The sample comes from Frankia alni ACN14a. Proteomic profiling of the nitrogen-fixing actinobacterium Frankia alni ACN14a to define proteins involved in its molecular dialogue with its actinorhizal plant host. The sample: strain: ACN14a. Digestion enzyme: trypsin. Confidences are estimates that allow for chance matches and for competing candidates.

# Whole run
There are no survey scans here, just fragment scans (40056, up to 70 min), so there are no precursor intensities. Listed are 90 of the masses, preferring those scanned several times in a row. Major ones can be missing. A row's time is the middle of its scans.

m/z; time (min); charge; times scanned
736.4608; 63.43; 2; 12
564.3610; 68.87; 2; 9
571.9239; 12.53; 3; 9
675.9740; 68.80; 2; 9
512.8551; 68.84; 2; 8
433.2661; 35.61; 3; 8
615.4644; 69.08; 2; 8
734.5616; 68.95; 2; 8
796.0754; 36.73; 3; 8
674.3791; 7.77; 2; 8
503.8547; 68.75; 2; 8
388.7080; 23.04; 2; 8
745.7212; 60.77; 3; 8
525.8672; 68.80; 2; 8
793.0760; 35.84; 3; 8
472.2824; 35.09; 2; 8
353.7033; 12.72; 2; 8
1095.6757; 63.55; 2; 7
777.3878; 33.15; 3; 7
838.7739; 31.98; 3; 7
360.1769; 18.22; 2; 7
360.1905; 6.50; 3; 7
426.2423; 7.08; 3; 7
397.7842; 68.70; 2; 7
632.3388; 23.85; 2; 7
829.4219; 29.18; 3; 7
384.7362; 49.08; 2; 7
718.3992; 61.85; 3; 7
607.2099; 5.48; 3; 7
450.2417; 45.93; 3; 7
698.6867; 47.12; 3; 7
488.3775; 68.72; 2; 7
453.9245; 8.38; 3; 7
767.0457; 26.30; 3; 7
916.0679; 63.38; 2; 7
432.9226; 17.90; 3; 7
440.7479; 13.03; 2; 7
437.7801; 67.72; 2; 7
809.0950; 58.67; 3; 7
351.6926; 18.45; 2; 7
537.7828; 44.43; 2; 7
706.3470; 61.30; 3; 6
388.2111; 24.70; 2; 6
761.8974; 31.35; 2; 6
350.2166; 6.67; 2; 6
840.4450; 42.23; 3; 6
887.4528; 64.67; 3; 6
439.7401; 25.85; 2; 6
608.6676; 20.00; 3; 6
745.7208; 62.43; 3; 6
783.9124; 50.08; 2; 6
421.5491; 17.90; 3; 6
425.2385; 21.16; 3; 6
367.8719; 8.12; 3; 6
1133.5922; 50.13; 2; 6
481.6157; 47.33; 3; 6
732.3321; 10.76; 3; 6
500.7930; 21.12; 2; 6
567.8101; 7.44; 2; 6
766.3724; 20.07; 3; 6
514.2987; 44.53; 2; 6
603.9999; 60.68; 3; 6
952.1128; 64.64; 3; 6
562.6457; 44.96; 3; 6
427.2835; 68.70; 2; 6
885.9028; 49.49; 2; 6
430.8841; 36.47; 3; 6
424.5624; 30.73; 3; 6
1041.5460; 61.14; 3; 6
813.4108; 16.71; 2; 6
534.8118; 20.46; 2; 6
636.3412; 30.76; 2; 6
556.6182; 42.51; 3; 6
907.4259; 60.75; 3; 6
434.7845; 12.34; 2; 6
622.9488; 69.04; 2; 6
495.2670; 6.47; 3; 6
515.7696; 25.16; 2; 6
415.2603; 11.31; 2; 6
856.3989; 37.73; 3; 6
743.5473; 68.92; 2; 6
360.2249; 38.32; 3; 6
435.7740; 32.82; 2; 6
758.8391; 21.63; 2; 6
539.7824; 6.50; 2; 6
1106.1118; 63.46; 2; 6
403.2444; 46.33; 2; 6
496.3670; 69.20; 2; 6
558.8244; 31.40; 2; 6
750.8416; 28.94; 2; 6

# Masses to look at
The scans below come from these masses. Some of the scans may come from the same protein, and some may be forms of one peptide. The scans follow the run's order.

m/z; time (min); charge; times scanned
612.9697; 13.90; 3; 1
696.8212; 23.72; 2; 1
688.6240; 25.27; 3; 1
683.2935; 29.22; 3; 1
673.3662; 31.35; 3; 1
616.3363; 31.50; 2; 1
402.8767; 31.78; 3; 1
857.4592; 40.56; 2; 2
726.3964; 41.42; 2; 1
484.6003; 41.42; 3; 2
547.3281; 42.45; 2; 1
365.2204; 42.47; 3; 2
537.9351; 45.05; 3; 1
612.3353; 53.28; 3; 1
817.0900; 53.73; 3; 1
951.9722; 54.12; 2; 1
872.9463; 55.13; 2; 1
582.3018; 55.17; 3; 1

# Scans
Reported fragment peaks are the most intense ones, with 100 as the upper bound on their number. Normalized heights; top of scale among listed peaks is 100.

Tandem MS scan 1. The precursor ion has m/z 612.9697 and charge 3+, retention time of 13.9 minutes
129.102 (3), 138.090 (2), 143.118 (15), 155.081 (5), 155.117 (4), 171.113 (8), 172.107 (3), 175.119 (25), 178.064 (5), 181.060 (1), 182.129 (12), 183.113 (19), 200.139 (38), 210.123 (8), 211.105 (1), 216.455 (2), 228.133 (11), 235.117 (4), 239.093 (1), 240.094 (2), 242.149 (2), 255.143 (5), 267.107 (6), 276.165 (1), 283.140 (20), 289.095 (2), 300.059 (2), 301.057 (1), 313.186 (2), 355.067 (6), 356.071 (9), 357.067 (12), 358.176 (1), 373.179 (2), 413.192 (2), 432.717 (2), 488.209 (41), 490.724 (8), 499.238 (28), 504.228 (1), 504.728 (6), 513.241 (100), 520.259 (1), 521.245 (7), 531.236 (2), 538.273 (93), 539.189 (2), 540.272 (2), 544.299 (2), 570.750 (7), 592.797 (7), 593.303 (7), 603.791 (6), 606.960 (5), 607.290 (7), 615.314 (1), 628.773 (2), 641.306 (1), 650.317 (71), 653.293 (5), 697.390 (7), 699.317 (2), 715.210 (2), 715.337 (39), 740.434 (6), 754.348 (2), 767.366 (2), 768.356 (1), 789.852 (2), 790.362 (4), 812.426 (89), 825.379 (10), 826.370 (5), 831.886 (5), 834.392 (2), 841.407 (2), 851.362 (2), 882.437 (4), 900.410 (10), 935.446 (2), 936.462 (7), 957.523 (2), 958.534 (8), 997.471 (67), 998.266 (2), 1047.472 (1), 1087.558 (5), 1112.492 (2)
Candidate sequences:
1. AVAALRDDTRDDPHER | 0.99
Source protein: Alpha-1,4-glucan:maltose-1-phosphate maltosyltransferase (glgE, Q0RDE5)
Fragment annotation:
  175.119 y1
  538.273 y4
  653.293 y5
  513.241 y8(2+)
  570.750 y9(2+)
  171.113 b2
  242.149 b3
  313.186 b4
  697.390 b7
  812.426 b8
  592.797 b11(2+)
  650.317 b12(2+)
  767.366 b14(2+)
  831.886 b15(2+)
  520.259 y4-H2O
  521.245 y4-NH3
  504.228 y8-H2O(2+)
  504.728 y8-NH3(2+)
  754.348 y12-NH3(2+)
  789.852 y13-NH3(2+)
  825.379 y14-NH3(2+)
  641.306 b12-H2O(2+)
  143.118 a2
  606.960 parent-H2O(3+)
  607.290 parent-NH3(3+)
  235.117 int(PH)
  267.107 int(HE)
  373.179 int(DTR)
  488.209 int(RDDT)
  593.303 b11(2+) iso1

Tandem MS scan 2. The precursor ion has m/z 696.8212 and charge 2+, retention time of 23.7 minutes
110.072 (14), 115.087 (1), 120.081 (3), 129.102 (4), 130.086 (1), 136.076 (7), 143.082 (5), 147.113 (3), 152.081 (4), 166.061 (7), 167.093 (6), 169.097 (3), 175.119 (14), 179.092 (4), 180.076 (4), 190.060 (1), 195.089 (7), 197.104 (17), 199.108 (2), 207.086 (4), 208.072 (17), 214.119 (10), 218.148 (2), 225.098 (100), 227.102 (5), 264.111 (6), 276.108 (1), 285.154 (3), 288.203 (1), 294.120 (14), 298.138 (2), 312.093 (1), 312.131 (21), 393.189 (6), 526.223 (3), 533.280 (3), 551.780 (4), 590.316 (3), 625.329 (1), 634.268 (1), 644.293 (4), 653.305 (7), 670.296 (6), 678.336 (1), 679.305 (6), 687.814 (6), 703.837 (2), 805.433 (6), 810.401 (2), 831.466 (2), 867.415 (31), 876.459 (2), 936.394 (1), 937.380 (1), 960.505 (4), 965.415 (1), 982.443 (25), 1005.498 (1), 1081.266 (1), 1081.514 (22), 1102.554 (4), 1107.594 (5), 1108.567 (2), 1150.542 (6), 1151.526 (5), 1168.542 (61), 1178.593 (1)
Candidate sequences:
1. SHSVDGNYNMIR | 0.99
Source protein: L-allo-threonine aldolase, PLP-dependent (itaE, Q0RTN8)
Fragment annotation:
  175.119 y1
  288.203 y2
  810.401 y6
  867.415 y7
  982.443 y8
  1081.514 y9
  1168.542 y10
  653.305 y11(2+)
  225.098 b2
  312.131 b3
  526.223 b5
  965.415 y8-NH3
  1150.542 y10-H2O
  1151.526 y10-NH3
  644.293 y11-H2O(2+)
  207.086 b2-H2O
  294.120 b3-H2O
  393.189 b4-H2O
  197.104 a2
  687.814 parent-H2O(2+)
  110.072 imm. H
  136.076 imm. Y

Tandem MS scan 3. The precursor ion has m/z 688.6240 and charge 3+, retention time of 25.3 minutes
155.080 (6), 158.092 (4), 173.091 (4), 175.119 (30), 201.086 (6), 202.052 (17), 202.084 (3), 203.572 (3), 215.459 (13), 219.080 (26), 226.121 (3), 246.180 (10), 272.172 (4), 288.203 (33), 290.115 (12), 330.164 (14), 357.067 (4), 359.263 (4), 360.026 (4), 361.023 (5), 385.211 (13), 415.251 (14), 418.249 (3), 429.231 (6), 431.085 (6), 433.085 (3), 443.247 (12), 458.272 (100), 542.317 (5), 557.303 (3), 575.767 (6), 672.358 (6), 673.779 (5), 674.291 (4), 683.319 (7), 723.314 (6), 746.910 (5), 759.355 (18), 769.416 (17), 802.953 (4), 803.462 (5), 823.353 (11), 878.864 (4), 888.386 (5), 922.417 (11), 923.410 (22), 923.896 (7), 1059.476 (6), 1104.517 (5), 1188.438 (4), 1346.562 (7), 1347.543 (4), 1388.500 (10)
Candidate sequences:
1. AM[+15.9949]AEAEVGDDHYGEDPSVR | 0.99
Source protein: L-allo-threonine aldolase, PLP-dependent (itaE, Q0RTN8)
Fragment annotation:
  175.119 y1
  458.272 y4
  759.355 y7
  922.417 y8
  1059.476 y9
  1346.562 y12
  673.779 y12(2+)
  723.314 y13(2+)
  823.353 y15(2+)
  923.410 y17(2+)
  219.080 b2
  290.115 b3
  158.092 y1-NH3
  878.864 y16-H2O(2+)
  155.080 b2-CH4SO
  173.091 int(AE-CO)
  201.086 int(AE)

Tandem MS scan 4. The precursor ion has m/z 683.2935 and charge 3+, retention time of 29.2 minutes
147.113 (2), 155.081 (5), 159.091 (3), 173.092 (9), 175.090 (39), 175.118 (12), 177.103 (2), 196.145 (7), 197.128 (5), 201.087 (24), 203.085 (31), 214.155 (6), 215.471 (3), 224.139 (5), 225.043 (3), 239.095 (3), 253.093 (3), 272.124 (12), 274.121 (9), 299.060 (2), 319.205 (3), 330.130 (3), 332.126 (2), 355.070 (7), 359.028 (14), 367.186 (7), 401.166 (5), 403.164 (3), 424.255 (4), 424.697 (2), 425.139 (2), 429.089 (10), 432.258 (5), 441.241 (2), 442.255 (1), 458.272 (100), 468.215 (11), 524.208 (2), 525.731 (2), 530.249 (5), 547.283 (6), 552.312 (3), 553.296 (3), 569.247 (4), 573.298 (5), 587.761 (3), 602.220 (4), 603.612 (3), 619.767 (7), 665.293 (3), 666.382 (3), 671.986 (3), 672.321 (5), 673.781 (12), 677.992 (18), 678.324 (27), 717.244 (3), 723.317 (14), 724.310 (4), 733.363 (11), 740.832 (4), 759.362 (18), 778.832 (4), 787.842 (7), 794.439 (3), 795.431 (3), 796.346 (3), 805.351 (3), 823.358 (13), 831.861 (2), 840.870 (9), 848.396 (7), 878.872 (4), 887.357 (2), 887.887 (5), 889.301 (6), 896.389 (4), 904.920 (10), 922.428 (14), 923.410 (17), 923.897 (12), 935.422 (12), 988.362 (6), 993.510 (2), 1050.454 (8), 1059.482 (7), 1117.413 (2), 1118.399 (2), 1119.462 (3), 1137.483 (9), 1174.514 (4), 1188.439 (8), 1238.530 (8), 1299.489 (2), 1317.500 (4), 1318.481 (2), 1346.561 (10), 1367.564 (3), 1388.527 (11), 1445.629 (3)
Against scan 3, this peptide measures about 15.99 Da lighter. The peaks in common include that scan's y1, y4, y7, y8, y9, y12, y13(2+) and y15(2+). Shifted by that mass: scan 3's b2 to 203.085, b3 to 274.121.
Candidate sequences:
1. AMAEAEVGDDHYGEDPSVR | 0.99
Source protein: L-allo-threonine aldolase, PLP-dependent (itaE, Q0RTN8)
Fragment annotation:
  175.118 y1
  458.272 y4
  573.298 y5
  759.362 y7
  922.428 y8
  1059.482 y9
  530.249 y9(2+)
  1174.514 y10
  587.761 y10(2+)
  1346.561 y12
  1445.629 y13
  723.317 y13(2+)
  787.842 y14(2+)
  823.358 y15(2+)
  887.887 y16(2+)
  203.085 b2
  274.121 b3
  403.164 b4
  441.241 y4-NH3
  778.832 y14-H2O(2+)
  878.872 y16-H2O(2+)
  175.090 a2
  173.092 int(AE-CO)
  201.087 int(AE)
  253.093 int(DH)
  272.124 int(AEA)
  330.130 int(EAE)
  332.126 int(MAE)
  401.166 int(AEAE)
  425.139 int(GDDH)
Apparently also in the isolation window: QLKAEIETSDSDWDREK (3+, m/z 684.00): y1 147.113, y3 432.258, y4 547.283, y5 733.363, y7 935.422, y8 1050.454, y9 1137.483, y10 1238.530, y11 1367.564

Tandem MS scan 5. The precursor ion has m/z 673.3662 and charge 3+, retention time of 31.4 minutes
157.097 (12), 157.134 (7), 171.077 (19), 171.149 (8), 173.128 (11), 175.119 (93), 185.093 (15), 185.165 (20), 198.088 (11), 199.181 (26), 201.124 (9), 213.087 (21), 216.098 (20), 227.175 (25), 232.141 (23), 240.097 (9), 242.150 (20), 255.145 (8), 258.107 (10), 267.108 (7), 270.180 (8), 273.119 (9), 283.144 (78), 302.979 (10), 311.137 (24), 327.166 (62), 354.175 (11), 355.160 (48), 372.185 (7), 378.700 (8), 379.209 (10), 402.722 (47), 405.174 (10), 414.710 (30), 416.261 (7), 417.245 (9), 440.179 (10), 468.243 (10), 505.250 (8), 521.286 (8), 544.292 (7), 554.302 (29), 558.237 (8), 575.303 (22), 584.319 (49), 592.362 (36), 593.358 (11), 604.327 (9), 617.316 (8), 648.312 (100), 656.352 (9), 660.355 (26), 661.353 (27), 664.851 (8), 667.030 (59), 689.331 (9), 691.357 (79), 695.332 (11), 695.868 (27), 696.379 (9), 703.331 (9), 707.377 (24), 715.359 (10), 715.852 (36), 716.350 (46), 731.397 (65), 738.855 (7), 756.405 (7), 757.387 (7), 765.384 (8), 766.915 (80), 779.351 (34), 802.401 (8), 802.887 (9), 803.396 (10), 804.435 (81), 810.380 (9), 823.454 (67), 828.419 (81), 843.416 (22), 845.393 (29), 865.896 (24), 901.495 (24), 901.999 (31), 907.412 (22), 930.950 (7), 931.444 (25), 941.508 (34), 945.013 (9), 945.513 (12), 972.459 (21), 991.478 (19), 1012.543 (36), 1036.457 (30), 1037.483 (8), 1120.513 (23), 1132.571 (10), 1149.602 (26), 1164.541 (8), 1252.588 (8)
Candidate sequences:
1. QSGVLAAAGLHALHHHLER via the M+1 peak | 0.99
Source protein: L-allo-threonine aldolase, PLP-dependent (itaE, Q0RTN8)
Fragment annotation:
  175.119 y1
  417.245 y3
  554.302 y4
  691.357 y5
  828.419 y6
  414.710 y6(2+)
  941.508 y7
  1012.543 y8
  1149.602 y9
  575.303 y9(2+)
  660.355 y11(2+)
  695.868 y12(2+)
  731.397 y13(2+)
  766.915 y14(2+)
  823.454 y15(2+)
  901.495 y17(2+)
  945.013 y18(2+)
  216.098 b2
  273.119 b3
  372.185 b4
  1132.571 y9-NH3
  198.088 b2-H2O
  354.175 b4-H2O
  355.160 b4-NH3
  468.243 b5-NH3
  667.030 parent-H2O(3+)
  242.150 int(AGL)
  270.180 int(GVL)
  379.209 int(AGLH)
  901.999 y17(2+) iso1
  945.513 y18(2+) iso1

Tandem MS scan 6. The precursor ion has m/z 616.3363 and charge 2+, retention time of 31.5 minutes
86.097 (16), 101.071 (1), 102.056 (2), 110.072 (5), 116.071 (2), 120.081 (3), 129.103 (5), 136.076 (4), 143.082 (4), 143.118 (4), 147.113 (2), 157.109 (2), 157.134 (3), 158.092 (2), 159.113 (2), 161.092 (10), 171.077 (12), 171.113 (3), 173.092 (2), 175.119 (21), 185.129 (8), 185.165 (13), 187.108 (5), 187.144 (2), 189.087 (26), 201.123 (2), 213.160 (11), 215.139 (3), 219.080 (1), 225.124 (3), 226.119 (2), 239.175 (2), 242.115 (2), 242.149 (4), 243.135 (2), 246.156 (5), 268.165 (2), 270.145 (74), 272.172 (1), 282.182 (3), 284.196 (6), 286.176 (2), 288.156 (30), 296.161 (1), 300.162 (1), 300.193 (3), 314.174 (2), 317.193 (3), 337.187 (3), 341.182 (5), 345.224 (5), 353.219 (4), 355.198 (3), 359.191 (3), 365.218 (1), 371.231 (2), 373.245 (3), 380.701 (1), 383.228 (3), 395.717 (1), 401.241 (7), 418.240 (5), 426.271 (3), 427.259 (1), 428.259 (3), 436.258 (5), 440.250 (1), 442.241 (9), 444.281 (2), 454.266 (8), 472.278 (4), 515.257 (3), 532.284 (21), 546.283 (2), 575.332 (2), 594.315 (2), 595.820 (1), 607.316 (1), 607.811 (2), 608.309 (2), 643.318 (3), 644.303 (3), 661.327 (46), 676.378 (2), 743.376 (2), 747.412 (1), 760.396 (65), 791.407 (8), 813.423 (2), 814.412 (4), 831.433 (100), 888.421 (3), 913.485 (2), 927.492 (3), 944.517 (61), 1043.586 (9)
Candidate sequences:
1. TSVLAVENTAAR | 0.99
Source protein: L-allo-threonine aldolase, PLP-dependent (itaE, Q0RTN8)
Fragment annotation:
  175.119 y1
  246.156 y2
  317.193 y3
  418.240 y4
  532.284 y5
  661.327 y6
  760.396 y7
  380.701 y7(2+)
  831.433 y8
  944.517 y9
  1043.586 y10
  189.087 b2
  288.156 b3
  401.241 b4
  472.278 b5
  157.109 y1-H2O
  158.092 y1-NH3
  515.257 y5-NH3
  643.318 y6-H2O
  644.303 y6-NH3
  743.376 y7-NH3
  813.423 y8-H2O
  814.412 y8-NH3
  927.492 y9-NH3
  171.077 b2-H2O
  270.145 b3-H2O
  383.228 b4-H2O
  454.266 b5-H2O
  161.092 a2
  373.245 a4
  444.281 a5
  143.082 int(AA)
  143.118 int(AV-CO)
  157.134 int(LA-CO)
  159.113 int(SV-CO)
  171.113 int(AV)
  173.092 int(TA)
  185.129 int(LA)
  185.165 int(VL-CO)
  187.108 int(SV)
  213.160 int(VL)
  282.182 int(SVL-H2O)
  284.196 int(VLA)
  300.193 int(SVL)
  371.231 int(SVLA)
  86.097 imm. L/I
  102.056 imm. E

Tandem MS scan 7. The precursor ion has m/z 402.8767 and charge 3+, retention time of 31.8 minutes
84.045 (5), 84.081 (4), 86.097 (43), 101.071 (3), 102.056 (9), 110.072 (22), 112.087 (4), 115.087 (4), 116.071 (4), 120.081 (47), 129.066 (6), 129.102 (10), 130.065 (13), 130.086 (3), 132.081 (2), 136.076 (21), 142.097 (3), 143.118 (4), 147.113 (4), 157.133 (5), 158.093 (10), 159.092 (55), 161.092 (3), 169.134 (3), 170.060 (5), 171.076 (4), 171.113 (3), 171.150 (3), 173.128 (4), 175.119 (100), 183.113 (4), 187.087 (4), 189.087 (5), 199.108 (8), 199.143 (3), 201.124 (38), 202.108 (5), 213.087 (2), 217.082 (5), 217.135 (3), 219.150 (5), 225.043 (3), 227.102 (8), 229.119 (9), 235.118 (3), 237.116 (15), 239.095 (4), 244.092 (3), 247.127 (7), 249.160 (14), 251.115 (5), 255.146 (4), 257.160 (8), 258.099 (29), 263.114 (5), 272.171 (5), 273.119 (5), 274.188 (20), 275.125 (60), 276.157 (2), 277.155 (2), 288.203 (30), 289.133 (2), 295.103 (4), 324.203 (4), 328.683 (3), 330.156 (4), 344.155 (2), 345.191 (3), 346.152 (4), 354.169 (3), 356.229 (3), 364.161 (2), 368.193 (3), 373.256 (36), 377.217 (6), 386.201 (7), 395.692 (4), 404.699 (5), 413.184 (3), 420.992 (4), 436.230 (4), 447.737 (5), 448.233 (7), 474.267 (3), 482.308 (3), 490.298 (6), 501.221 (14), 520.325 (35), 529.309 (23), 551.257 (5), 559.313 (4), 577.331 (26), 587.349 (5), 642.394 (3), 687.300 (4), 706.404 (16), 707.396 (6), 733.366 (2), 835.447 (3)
Candidate sequences:
1. HHPEWFVVR | 0.99
Source protein: Alpha-1,4-glucan:maltose-1-phosphate maltosyltransferase (glgE, Q0RDE5)
Fragment annotation:
  175.119 y1
  274.188 y2
  373.256 y3
  520.325 y4
  706.404 y5
  835.447 y6
  275.125 b2
  501.221 b4
  251.115 b4(2+)
  687.300 b5
  344.155 b5(2+)
  158.093 y1-NH3
  257.160 y2-NH3
  356.229 y3-NH3
  345.191 y5-NH3(2+)
  354.169 b3-H2O
  247.127 a2
  171.150 int(VV-CO)
  199.108 int(PE-CO)
  199.143 int(VV)
  227.102 int(PE)
  235.118 int(HP)
  346.152 int(HPE-H2O)
  364.161 int(HPE)
  413.184 int(PEW)
  84.045 imm. E-H2O
  102.056 imm. E
  110.072 imm. H
  112.087 imm. R-NH3
  120.081 imm. F
  159.092 imm. W

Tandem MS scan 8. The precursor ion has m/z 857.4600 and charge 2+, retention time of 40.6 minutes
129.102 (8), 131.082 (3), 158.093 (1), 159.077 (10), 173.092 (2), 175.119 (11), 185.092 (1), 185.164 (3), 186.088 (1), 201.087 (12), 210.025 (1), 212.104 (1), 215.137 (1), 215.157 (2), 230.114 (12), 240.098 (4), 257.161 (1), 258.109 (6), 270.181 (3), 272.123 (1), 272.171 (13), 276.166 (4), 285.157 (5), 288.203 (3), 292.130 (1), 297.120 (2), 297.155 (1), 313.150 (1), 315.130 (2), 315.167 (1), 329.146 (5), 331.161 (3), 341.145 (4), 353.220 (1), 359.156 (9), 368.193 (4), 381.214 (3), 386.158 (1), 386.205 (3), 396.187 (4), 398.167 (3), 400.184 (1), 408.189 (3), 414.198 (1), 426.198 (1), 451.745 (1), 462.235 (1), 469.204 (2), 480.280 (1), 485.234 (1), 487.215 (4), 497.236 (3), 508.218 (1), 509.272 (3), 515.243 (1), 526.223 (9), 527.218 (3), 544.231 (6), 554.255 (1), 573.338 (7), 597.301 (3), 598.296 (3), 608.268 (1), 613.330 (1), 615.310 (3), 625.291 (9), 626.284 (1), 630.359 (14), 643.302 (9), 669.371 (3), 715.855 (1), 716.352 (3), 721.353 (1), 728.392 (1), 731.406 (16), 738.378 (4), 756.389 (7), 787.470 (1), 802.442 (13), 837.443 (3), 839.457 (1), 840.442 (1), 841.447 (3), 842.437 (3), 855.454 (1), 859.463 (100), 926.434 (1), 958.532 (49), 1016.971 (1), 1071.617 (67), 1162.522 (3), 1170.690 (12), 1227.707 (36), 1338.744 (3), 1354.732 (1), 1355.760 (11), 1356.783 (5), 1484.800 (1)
Candidate sequences:
1. SAAEQGVLVGATGPSTLR | 0.99
Source protein: L-allo-threonine aldolase, PLP-dependent (itaE, Q0RTN8)
Fragment annotation:
  175.119 y1
  288.203 y2
  573.338 y5
  630.359 y6
  731.406 y7
  802.442 y8
  859.463 y9
  958.532 y10
  1071.617 y11
  1170.690 y12
  1227.707 y13
  1355.760 y14
  1484.800 y15
  159.077 b2
  230.114 b3
  359.156 b4
  487.215 b5
  544.231 b6
  643.302 b7
  756.389 b8
  855.454 b9
  158.093 y1-NH3
  613.330 y6-NH3
  841.447 y9-H2O
  842.437 y9-NH3
  1338.744 y14-NH3
  212.104 b3-H2O
  341.145 b4-H2O
  469.204 b5-H2O
  526.223 b6-H2O
  625.291 b7-H2O
  626.284 b7-NH3
  738.378 b8-H2O
  837.443 b9-H2O
  131.082 a2
  331.161 a4
  615.310 a7
  728.392 a8
  173.092 int(AT)
  185.092 int(PS)
  186.088 int(QG)
  201.087 int(AE)
  240.098 int(EQ-H2O)
  258.109 int(EQ)
  270.181 int(GVL)
  272.123 int(AAE)
  285.157 int(QGV)
  297.120 int(EQG-H2O)
  315.130 int(EQG)
  329.146 int(AEQ)
  400.184 int(AAEQ)
  414.198 int(EQGV)

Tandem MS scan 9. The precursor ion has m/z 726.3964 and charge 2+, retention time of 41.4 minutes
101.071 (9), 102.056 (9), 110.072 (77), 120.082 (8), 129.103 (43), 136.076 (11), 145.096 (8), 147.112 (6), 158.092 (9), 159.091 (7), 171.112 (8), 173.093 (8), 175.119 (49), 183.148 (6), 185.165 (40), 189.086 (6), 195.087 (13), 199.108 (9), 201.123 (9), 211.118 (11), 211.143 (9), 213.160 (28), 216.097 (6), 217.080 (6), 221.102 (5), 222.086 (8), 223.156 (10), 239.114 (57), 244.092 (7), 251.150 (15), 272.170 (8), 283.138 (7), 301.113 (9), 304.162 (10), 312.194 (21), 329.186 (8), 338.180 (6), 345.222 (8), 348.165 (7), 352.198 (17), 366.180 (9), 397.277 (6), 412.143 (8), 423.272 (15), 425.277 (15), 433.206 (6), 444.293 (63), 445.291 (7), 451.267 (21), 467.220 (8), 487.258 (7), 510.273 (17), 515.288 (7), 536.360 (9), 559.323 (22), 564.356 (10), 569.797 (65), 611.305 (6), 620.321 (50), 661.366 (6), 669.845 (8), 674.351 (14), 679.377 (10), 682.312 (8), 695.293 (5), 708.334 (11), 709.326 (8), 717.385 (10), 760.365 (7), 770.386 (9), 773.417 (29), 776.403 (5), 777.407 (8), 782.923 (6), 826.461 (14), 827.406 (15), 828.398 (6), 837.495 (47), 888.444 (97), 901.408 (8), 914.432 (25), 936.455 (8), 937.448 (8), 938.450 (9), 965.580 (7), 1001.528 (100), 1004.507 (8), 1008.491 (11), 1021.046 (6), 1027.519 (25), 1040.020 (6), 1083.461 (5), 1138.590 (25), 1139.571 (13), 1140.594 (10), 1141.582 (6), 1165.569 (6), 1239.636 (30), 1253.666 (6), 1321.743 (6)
Candidate sequences:
1. IVTHLDVDDVGIR | 0.99
Source protein: L-allo-threonine aldolase, PLP-dependent (itaE, Q0RTN8)
Fragment annotation:
  175.119 y1
  345.222 y3
  444.293 y4
  559.323 y5
  674.351 y6
  773.417 y7
  888.444 y8
  1001.528 y9
  1138.590 y10
  569.797 y10(2+)
  1239.636 y11
  620.321 y11(2+)
  213.160 b2
  451.267 b4
  564.356 b5
  679.377 b6
  158.092 y1-NH3
  661.366 b6-H2O
  185.165 a2
  423.272 a4
  536.360 a5
  717.385 parent-H2O(2+)
  171.112 int(GI)
  201.123 int(VT)
  211.118 int(TH-CO)
  221.102 int(TH-H2O)
  223.156 int(HL-CO)
  239.114 int(TH)
  251.150 int(HL)
  338.180 int(VTH)
  352.198 int(THL)
  366.180 int(HLD)
  110.072 imm. H

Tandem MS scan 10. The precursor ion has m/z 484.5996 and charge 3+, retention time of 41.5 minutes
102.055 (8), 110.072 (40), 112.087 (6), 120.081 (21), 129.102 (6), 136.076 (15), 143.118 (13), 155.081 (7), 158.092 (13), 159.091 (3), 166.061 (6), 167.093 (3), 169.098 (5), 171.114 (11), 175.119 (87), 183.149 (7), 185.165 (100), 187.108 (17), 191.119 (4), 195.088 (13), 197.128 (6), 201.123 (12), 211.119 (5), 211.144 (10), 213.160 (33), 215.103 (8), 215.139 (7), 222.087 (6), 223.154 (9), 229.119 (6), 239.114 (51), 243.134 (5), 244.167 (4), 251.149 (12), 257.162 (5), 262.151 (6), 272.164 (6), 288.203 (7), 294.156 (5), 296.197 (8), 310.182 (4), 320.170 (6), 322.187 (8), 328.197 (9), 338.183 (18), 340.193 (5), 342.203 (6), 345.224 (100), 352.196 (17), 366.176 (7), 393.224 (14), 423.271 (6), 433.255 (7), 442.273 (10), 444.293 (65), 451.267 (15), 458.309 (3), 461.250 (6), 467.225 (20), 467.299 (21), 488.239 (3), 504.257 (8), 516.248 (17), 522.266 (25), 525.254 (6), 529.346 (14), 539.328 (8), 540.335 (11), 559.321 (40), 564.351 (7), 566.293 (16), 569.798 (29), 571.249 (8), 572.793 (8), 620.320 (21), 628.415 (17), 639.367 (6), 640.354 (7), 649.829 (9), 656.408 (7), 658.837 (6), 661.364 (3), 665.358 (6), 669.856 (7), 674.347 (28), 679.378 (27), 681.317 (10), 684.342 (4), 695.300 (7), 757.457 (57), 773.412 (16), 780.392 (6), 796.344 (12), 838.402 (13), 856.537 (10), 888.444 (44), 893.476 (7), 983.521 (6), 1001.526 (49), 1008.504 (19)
Same neutral mass as scan 9, in a different charge state and at about the same time. Recurring here: scan 9's y4, y5, y6, y7, y8, y9, y10(2+) and y11(2+).
Candidate sequences:
1. IVTHLDVDDVGIR | 0.99
Source protein: L-allo-threonine aldolase, PLP-dependent (itaE, Q0RTN8)
Fragment annotation:
  175.119 y1
  288.203 y2
  345.224 y3
  444.293 y4
  559.321 y5
  674.347 y6
  773.412 y7
  888.444 y8
  1001.526 y9
  569.798 y10(2+)
  620.320 y11(2+)
  669.856 y12(2+)
  213.160 b2
  451.267 b4
  564.351 b5
  679.378 b6
  340.193 b6(2+)
  893.476 b8
  1008.504 b9
  158.092 y1-NH3
  328.197 y3-NH3
  983.521 y9-H2O
  296.197 b3-H2O
  433.255 b4-H2O
  661.364 b6-H2O
  185.165 a2
  423.271 a4
  143.118 int(GI-CO)
  171.114 int(GI)
  187.108 int(DV-CO)
  201.123 int(VT)
  211.119 int(TH-CO)
  215.103 int(DV)
  223.154 int(HL-CO)
  229.119 int(LD)
  239.114 int(TH)
  251.149 int(HL)
  320.170 int(VTH-H2O)
  338.183 int(VTH)
  352.196 int(THL)
  366.176 int(HLD)
  467.225 int(THLD)
  110.072 imm. H
  112.087 imm. R-NH3
Apparently also in the isolation window: IVEVALVAR (2+, m/z 485.31): b3 342.203, y4 458.309, y5 529.346, y6 628.415, y7 757.457

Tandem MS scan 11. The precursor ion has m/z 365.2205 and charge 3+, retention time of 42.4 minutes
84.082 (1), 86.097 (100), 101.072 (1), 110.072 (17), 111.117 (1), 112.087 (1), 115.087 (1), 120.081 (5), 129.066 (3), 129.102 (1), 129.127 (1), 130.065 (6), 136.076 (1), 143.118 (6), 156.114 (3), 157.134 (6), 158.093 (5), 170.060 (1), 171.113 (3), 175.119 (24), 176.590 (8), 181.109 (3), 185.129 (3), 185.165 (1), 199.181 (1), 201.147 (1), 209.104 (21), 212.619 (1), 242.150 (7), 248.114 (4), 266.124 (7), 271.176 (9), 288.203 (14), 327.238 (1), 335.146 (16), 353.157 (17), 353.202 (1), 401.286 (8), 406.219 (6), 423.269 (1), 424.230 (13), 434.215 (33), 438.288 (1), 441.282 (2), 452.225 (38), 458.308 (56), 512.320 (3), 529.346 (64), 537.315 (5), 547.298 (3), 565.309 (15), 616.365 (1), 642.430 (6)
Candidate sequences:
1. HAGSVLAGLLR | 0.99
Source protein: L-allo-threonine aldolase, PLP-dependent (itaE, Q0RTN8)
Fragment annotation:
  175.119 y1
  288.203 y2
  401.286 y3
  201.147 y3(2+)
  458.308 y4
  529.346 y5
  642.430 y6
  209.104 b2
  266.124 b3
  353.157 b4
  452.225 b5
  565.309 b6
  158.093 y1-NH3
  271.176 y2-NH3
  441.282 y4-NH3
  512.320 y5-NH3
  248.114 b3-H2O
  335.146 b4-H2O
  434.215 b5-H2O
  547.298 b6-H2O
  181.109 a2
  424.230 a5
  537.315 a6
  101.072 int(AG-CO)
  129.066 int(AG)
  143.118 int(GL-CO)
  157.134 int(LA-CO)
  171.113 int(GL)
  185.129 int(LA)
  242.150 int(LAG)
  86.097 imm. L/I
  110.072 imm. H
  112.087 imm. R-NH3

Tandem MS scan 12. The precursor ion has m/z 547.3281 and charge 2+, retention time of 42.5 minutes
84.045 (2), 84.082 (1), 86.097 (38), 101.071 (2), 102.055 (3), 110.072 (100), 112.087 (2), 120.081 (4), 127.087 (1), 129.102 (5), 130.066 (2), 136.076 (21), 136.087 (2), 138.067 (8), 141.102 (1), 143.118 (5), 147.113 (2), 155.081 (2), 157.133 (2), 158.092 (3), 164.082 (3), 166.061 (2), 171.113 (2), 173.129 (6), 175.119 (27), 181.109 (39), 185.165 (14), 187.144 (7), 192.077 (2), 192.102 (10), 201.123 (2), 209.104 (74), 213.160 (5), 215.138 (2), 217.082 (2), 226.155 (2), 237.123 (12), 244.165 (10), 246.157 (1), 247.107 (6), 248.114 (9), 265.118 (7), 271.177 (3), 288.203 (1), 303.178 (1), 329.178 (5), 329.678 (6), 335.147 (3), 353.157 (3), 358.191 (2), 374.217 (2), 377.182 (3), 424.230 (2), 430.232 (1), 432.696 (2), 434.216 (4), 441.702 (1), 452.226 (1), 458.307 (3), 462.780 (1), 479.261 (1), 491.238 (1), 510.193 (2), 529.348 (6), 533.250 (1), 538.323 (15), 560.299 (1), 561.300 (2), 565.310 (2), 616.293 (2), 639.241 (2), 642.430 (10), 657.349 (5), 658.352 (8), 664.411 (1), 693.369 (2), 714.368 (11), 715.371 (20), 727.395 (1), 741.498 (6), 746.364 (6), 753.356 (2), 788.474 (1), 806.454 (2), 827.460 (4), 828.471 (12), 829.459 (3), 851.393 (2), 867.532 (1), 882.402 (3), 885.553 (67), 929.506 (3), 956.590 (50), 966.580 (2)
The same neutral mass as scan 11, in a different charge state and at about the same time. The peaks in common include scan 11's b4, b5, b6, y1, y2, y4, y5 and y6.
Candidate sequences:
1. HAGSVLAGLLR | 0.99
Source protein: L-allo-threonine aldolase, PLP-dependent (itaE, Q0RTN8)
Fragment annotation:
  175.119 y1
  288.203 y2
  458.307 y4
  529.348 y5
  642.430 y6
  741.498 y7
  885.553 y9
  956.590 y10
  209.104 b2
  353.157 b4
  452.226 b5
  565.310 b6
  693.369 b8
  806.454 b9
  158.092 y1-NH3
  271.177 y2-NH3
  248.114 b3-H2O
  335.147 b4-H2O
  434.216 b5-H2O
  181.109 a2
  424.230 a5
  538.323 parent-H2O(2+)
  143.118 int(GL-CO)
  171.113 int(GL)
  185.165 int(VL-CO)
  213.160 int(VL)
  86.097 imm. L/I
  110.072 imm. H
  112.087 imm. R-NH3

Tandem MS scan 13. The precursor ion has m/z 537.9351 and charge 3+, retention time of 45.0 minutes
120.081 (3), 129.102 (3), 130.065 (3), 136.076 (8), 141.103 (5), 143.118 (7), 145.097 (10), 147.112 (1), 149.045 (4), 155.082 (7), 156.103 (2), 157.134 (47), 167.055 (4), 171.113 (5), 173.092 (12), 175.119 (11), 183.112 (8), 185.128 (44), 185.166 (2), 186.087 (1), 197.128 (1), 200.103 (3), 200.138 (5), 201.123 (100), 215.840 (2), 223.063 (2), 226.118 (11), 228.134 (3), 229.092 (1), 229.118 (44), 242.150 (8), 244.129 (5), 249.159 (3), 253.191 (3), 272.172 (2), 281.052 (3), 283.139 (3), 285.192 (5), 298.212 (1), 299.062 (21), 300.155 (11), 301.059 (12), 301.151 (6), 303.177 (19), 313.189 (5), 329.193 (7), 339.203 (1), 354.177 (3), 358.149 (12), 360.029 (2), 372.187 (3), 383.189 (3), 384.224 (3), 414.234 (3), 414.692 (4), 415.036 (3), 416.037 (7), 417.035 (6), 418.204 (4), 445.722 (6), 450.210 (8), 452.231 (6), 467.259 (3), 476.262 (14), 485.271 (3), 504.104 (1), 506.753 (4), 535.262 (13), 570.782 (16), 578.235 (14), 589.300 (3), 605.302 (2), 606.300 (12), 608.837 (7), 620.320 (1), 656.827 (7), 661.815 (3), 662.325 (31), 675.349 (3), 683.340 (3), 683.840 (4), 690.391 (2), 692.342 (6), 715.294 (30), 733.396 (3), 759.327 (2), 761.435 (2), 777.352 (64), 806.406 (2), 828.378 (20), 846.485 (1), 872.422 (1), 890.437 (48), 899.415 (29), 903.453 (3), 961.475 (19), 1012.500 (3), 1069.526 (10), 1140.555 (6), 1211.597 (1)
Candidate sequences:
1. DLATAAGIALHC[+57.0215]DGAR | 0.99
Source protein: L-allo-threonine aldolase, PLP-dependent (itaE, Q0RTN8)
Fragment annotation:
  175.119 y1
  303.177 y3
  418.204 y4
  578.235 y5
  715.294 y6
  358.149 y6(2+)
  828.378 y7
  414.692 y7(2+)
  899.415 y8
  450.210 y8(2+)
  1012.500 y9
  506.753 y9(2+)
  1069.526 y10
  535.262 y10(2+)
  1140.555 y11
  570.782 y11(2+)
  1211.597 y12
  606.300 y12(2+)
  656.827 y13(2+)
  692.342 y14(2+)
  229.118 b2
  300.155 b3
  683.340 y14-H2O(2+)
  383.189 b4-H2O
  201.123 a2
  143.118 int(GI-CO)
  145.097 int(AT-CO)
  155.082 int(AT-H2O)
  171.113 int(GI)
  173.092 int(AT)
  200.103 int(AAG)
  226.118 int(ATA-H2O)
  242.150 int(AGI)
  244.129 int(ATA)
  301.151 int(TAAG)
  313.189 int(AAGI)
  683.840 y14-H2O(2+) iso1
Apparently also in the isolation window: LALDGEFGPR (2+, m/z 537.78): b2 185.128, y2 272.172, b3 298.212, y3 329.193, y4 476.262, y5 605.302, y6 662.325, y7 777.352, y8 890.437, y9 961.475

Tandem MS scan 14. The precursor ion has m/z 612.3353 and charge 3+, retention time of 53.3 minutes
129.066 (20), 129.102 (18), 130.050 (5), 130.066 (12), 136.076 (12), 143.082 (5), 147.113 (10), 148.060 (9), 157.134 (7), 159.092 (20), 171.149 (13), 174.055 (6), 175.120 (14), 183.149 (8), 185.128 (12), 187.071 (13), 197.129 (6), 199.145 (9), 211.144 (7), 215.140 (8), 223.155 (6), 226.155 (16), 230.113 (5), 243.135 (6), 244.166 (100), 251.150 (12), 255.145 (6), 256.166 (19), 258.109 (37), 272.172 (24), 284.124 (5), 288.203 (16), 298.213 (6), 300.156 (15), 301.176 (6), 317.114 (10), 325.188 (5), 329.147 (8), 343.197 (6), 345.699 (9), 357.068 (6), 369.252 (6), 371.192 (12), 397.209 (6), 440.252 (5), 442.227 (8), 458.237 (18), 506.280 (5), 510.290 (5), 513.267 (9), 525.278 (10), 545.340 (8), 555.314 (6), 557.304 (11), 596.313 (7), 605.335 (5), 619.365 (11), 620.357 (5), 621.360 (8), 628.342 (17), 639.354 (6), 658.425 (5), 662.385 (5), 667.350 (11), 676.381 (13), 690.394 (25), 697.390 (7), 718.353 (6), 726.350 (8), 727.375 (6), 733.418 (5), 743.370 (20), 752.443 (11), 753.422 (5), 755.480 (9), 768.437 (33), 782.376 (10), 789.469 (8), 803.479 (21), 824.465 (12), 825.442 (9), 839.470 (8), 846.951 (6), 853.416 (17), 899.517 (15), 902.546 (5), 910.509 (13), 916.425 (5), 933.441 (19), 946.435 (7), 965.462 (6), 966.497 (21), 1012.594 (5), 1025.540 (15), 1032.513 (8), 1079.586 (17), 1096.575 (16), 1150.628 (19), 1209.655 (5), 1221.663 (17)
Candidate sequences:
1. AGELAALLADAAPGRVDPK | 0.90
Source protein: L-allo-threonine aldolase, PLP-dependent (itaE, Q0RTN8)
Fragment annotation:
  147.113 y1
  244.166 y2
  768.437 y7
  839.470 y8
  910.509 y9
  1025.540 y10
  1096.575 y11
  1209.655 y12
  605.335 y12(2+)
  697.390 y14(2+)
  789.469 y16(2+)
  129.066 b2
  258.109 b3
  371.192 b4
  442.227 b5
  513.267 b6
  1221.663 b14
  129.102 y1-H2O
  226.155 y2-H2O
  440.252 y4-H2O
  230.113 a3
  343.197 a4
  256.166 int(LAA)
  298.213 int(ALL)
  300.156 int(GEL)
  329.147 int(ADAA)
  369.252 int(LAAL)
  525.278 int(PGRVD)
Apparently also in the isolation window: RNPVATLFLVDPANPGR (3+, m/z 613.01): y1 175.120, b6 639.354, y7 726.350, b7 752.443, b9 1012.594

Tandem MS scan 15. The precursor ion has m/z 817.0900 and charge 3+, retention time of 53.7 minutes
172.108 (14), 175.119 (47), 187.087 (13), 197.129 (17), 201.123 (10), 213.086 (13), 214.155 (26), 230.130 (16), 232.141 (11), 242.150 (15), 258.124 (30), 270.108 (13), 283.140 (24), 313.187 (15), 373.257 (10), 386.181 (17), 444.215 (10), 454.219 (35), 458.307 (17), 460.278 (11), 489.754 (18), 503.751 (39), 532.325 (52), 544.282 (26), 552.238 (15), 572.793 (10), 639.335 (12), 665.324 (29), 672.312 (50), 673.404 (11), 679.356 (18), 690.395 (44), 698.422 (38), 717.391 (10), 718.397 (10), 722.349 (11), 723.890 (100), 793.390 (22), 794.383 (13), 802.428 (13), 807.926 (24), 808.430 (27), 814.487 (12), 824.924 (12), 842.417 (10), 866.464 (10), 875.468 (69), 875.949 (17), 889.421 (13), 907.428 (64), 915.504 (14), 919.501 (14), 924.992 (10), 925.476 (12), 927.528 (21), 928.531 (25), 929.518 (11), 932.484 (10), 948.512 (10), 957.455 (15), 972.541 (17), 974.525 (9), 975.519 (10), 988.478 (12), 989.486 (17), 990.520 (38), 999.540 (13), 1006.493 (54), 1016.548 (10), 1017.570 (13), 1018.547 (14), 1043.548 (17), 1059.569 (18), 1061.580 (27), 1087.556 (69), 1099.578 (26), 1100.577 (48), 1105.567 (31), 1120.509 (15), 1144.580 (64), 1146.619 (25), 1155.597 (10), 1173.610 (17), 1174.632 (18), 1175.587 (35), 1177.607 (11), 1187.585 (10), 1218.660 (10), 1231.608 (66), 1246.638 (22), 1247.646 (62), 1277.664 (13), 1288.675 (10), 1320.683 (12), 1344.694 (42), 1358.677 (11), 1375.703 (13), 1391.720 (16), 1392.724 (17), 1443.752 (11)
Candidate sequences:
1. EGHDLIGANVVLSGPDGQGTPFIR | 0.99
Source protein: Alpha-1,4-glucan:maltose-1-phosphate maltosyltransferase (glgE, Q0RDE5)
Fragment annotation:
  175.119 y1
  532.325 y4
  690.395 y6
  875.468 y8
  1087.556 y10
  544.282 y10(2+)
  1144.580 y11
  572.793 y11(2+)
  1231.608 y12
  1344.694 y13
  1443.752 y14
  552.238 b5
  665.324 b6
  722.349 b7
  793.390 b8
  907.428 b9
  454.219 b9(2+)
  1006.493 b10
  503.751 b10(2+)
  1105.567 b11
  1218.660 b12
  889.421 b9-H2O
  988.478 b10-H2O
  242.150 int(IGA)
  270.108 int(GPD)
  313.187 int(NVV)

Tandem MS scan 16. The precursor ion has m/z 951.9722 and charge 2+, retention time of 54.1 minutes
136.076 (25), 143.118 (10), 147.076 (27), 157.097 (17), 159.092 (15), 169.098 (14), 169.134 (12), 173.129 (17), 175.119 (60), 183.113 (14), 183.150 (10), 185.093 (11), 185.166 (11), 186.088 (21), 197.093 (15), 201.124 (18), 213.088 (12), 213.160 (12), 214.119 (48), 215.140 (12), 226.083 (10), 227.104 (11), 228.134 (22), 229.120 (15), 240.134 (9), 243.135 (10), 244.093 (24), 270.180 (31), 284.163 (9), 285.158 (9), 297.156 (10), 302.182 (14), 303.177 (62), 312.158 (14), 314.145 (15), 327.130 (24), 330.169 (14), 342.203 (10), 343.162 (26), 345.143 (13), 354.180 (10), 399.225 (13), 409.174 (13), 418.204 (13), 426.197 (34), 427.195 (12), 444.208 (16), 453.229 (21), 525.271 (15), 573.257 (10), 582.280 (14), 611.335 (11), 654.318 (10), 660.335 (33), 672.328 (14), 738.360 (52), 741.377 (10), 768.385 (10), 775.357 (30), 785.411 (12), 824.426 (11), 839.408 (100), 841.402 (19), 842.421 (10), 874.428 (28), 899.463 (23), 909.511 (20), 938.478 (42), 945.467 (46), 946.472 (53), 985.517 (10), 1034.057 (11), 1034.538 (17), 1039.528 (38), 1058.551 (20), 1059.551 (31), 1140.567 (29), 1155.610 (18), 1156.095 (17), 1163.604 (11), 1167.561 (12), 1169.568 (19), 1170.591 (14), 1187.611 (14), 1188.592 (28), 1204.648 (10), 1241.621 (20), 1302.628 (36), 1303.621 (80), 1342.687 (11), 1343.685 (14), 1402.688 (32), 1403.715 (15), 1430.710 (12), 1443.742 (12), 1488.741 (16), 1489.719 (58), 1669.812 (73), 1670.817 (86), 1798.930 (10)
Candidate sequences:
1. VGAGQSVDELAVDLEDGAR via the M+2 peak | 0.98
Source protein: Alpha-1,4-glucan:maltose-1-phosphate maltosyltransferase (glgE, Q0RDE5)
Fragment annotation:
  175.119 y1
  303.177 y3
  418.204 y4
  660.335 y6
  775.357 y7
  874.428 y8
  945.467 y9
  1058.551 y10
  1187.611 y11
  1302.628 y12
  1488.741 y14
  157.097 b2
  228.134 b3
  285.158 b4
  1241.621 b13
  1169.568 y11-H2O
  582.280 b7-NH3
  186.088 int(GAG)
  244.093 int(DGA)
  314.145 int(GAGQ)
  399.225 int(LAVD)
  946.472 y9 iso1
  1059.551 y10 iso1
  1303.621 y12 iso1

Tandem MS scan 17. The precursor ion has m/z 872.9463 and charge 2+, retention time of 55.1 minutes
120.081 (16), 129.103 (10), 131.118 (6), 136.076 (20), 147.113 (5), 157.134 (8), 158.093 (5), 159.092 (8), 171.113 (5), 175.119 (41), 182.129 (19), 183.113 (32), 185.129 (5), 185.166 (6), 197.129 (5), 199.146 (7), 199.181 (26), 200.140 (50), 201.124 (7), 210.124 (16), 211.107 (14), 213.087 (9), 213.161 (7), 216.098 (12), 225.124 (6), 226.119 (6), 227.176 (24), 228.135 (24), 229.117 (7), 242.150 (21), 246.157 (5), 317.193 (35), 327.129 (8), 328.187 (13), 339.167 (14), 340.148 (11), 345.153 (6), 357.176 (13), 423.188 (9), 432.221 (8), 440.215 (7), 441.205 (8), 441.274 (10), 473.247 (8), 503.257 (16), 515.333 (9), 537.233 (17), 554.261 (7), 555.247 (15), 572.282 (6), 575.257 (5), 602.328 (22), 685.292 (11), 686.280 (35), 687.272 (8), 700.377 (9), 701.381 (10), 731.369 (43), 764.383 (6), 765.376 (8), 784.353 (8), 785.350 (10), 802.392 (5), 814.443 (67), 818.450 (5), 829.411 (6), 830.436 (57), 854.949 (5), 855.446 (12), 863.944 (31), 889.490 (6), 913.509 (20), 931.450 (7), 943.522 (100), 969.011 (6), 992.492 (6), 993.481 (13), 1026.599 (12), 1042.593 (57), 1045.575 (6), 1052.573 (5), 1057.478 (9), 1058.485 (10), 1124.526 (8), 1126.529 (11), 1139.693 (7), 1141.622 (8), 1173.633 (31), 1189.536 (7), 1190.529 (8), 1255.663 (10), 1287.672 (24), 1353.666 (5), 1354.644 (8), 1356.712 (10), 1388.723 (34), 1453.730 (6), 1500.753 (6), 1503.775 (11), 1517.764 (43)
Candidate sequences:
1. QVETNMVLVEVADAAR | 0.99
Source protein: L-allo-threonine aldolase, PLP-dependent (itaE, Q0RTN8)
Fragment annotation:
  175.119 y1
  246.157 y2
  317.193 y3
  432.221 y4
  503.257 y5
  602.328 y6
  731.369 y7
  830.436 y8
  943.522 y9
  1042.593 y10
  1173.633 y11
  1287.672 y12
  1388.723 y13
  1517.764 y14
  228.135 b2
  357.176 b3
  158.093 y1-NH3
  210.124 b2-H2O
  211.107 b2-NH3
  339.167 b3-H2O
  340.148 b3-NH3
  440.215 b4-H2O
  554.261 b5-H2O
  555.247 b5-NH3
  685.292 b6-H2O
  686.280 b6-NH3
  785.350 b7-NH3
  200.140 a2
  863.944 parent-H2O(2+)
  171.113 int(VA)
  185.166 int(VL-CO)
  201.124 int(VE-CO)
  213.161 int(VL)
  216.098 int(TN)
  229.117 int(VE)
  328.187 int(VEV)
  441.274 int(VLVE)
Apparently also in the isolation window: IQFTNDLVPSDIVGAR (2+, m/z 872.97): b2 242.150, y5 515.333, y8 814.443, y9 913.509, y10 1026.599, y11 1141.622, y12 1255.663, y13 1356.712, y14 1503.775

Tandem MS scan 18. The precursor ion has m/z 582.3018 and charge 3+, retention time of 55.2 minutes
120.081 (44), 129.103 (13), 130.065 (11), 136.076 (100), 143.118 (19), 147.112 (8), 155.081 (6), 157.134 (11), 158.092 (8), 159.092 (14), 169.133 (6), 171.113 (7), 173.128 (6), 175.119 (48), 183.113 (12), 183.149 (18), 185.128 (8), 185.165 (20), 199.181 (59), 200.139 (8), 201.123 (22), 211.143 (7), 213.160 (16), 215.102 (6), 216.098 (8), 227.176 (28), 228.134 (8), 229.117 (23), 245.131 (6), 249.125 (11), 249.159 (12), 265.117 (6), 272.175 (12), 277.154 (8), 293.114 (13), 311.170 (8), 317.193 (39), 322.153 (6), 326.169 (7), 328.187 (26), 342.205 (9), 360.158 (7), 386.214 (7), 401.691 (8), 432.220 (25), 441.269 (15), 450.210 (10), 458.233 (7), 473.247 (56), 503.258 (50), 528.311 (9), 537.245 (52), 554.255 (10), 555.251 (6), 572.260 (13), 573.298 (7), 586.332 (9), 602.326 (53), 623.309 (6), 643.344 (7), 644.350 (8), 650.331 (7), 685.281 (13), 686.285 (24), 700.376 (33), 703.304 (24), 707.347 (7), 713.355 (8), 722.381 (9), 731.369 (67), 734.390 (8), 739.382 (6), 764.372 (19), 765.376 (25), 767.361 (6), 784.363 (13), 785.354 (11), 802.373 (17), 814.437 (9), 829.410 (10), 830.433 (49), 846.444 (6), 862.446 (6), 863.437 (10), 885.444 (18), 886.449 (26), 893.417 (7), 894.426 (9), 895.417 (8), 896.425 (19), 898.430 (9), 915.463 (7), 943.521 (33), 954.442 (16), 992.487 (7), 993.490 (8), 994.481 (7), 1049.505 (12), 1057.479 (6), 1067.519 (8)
The same neutral mass as scan 17, at another charge and at about the same time. Shared peaks include scan 17's y1, y3, y4, y5, y6, y7, y8 and y9.
Candidate sequences:
1. QVETNMVLVEVADAAR | 0.99
Source protein: L-allo-threonine aldolase, PLP-dependent (itaE, Q0RTN8)
Fragment annotation:
  175.119 y1
  317.193 y3
  432.220 y4
  503.258 y5
  602.326 y6
  731.369 y7
  830.433 y8
  943.521 y9
  228.134 b2
  572.260 b5
  703.304 b6
  802.373 b7
  915.463 b8
  158.092 y1-NH3
  713.355 y7-H2O
  554.255 b5-H2O
  686.285 b6-NH3
  784.363 b7-H2O
  785.354 b7-NH3
  898.430 b8-NH3
  200.139 a2
  328.187 int(VEV)
  342.205 int(LVE)
Apparently also in the isolation window: LIVDLMYEGGISQM[+15.9949]R (3+, m/z 580.96): b2 227.176, y2 322.153, b4 441.269, y3 450.210, y4 537.245, y5 650.331, y6 707.347, y7 764.372, y8 893.417

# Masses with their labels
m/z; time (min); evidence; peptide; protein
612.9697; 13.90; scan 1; AVAALRDDTRDDPHER; glgE
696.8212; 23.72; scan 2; SHSVDGNYNMIR; itaE
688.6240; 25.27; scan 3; AM[+15.9949]AEAEVGDDHYGEDPSVR; itaE
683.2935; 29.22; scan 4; AMAEAEVGDDHYGEDPSVR; itaE
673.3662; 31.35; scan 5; QSGVLAAAGLHALHHHLER via the M+1 peak; itaE
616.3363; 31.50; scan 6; TSVLAVENTAAR; itaE
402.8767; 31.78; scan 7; HHPEWFVVR; glgE
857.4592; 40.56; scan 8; SAAEQGVLVGATGPSTLR; itaE
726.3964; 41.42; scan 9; IVTHLDVDDVGIR; itaE
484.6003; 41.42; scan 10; IVTHLDVDDVGIR; itaE
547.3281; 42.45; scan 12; HAGSVLAGLLR; itaE
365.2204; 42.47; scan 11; HAGSVLAGLLR; itaE
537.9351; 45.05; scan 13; DLATAAGIALHC[+57.0215]DGAR; itaE
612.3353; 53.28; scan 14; AGELAALLADAAPGRVDPK; itaE
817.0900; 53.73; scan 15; EGHDLIGANVVLSGPDGQGTPFIR; glgE
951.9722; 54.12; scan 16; VGAGQSVDELAVDLEDGAR via the M+2 peak; glgE
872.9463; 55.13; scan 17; QVETNMVLVEVADAAR; itaE
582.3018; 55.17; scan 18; QVETNMVLVEVADAAR; itaE

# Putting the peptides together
- Scans 1, 7, 15 and 16: 4 peptides of Alpha-1,4-glucan:maltose-1-phosphate maltosyltransferase (glgE, Q0RDE5). These scans cover residues 51-74, 119-137, 157-172 and 336-344 of its 685 residues.
- Scans 2, 3, 4, 5, 6, 8, 9, 10, 11, 12, 13, 14, 17 and 18: 10 peptides of L-allo-threonine aldolase, PLP-dependent (itaE, Q0RTN8). These scans cover residues 11-29, 113-136, 152-167, 228-246, 254-288 and 292-333 of its 339 residues.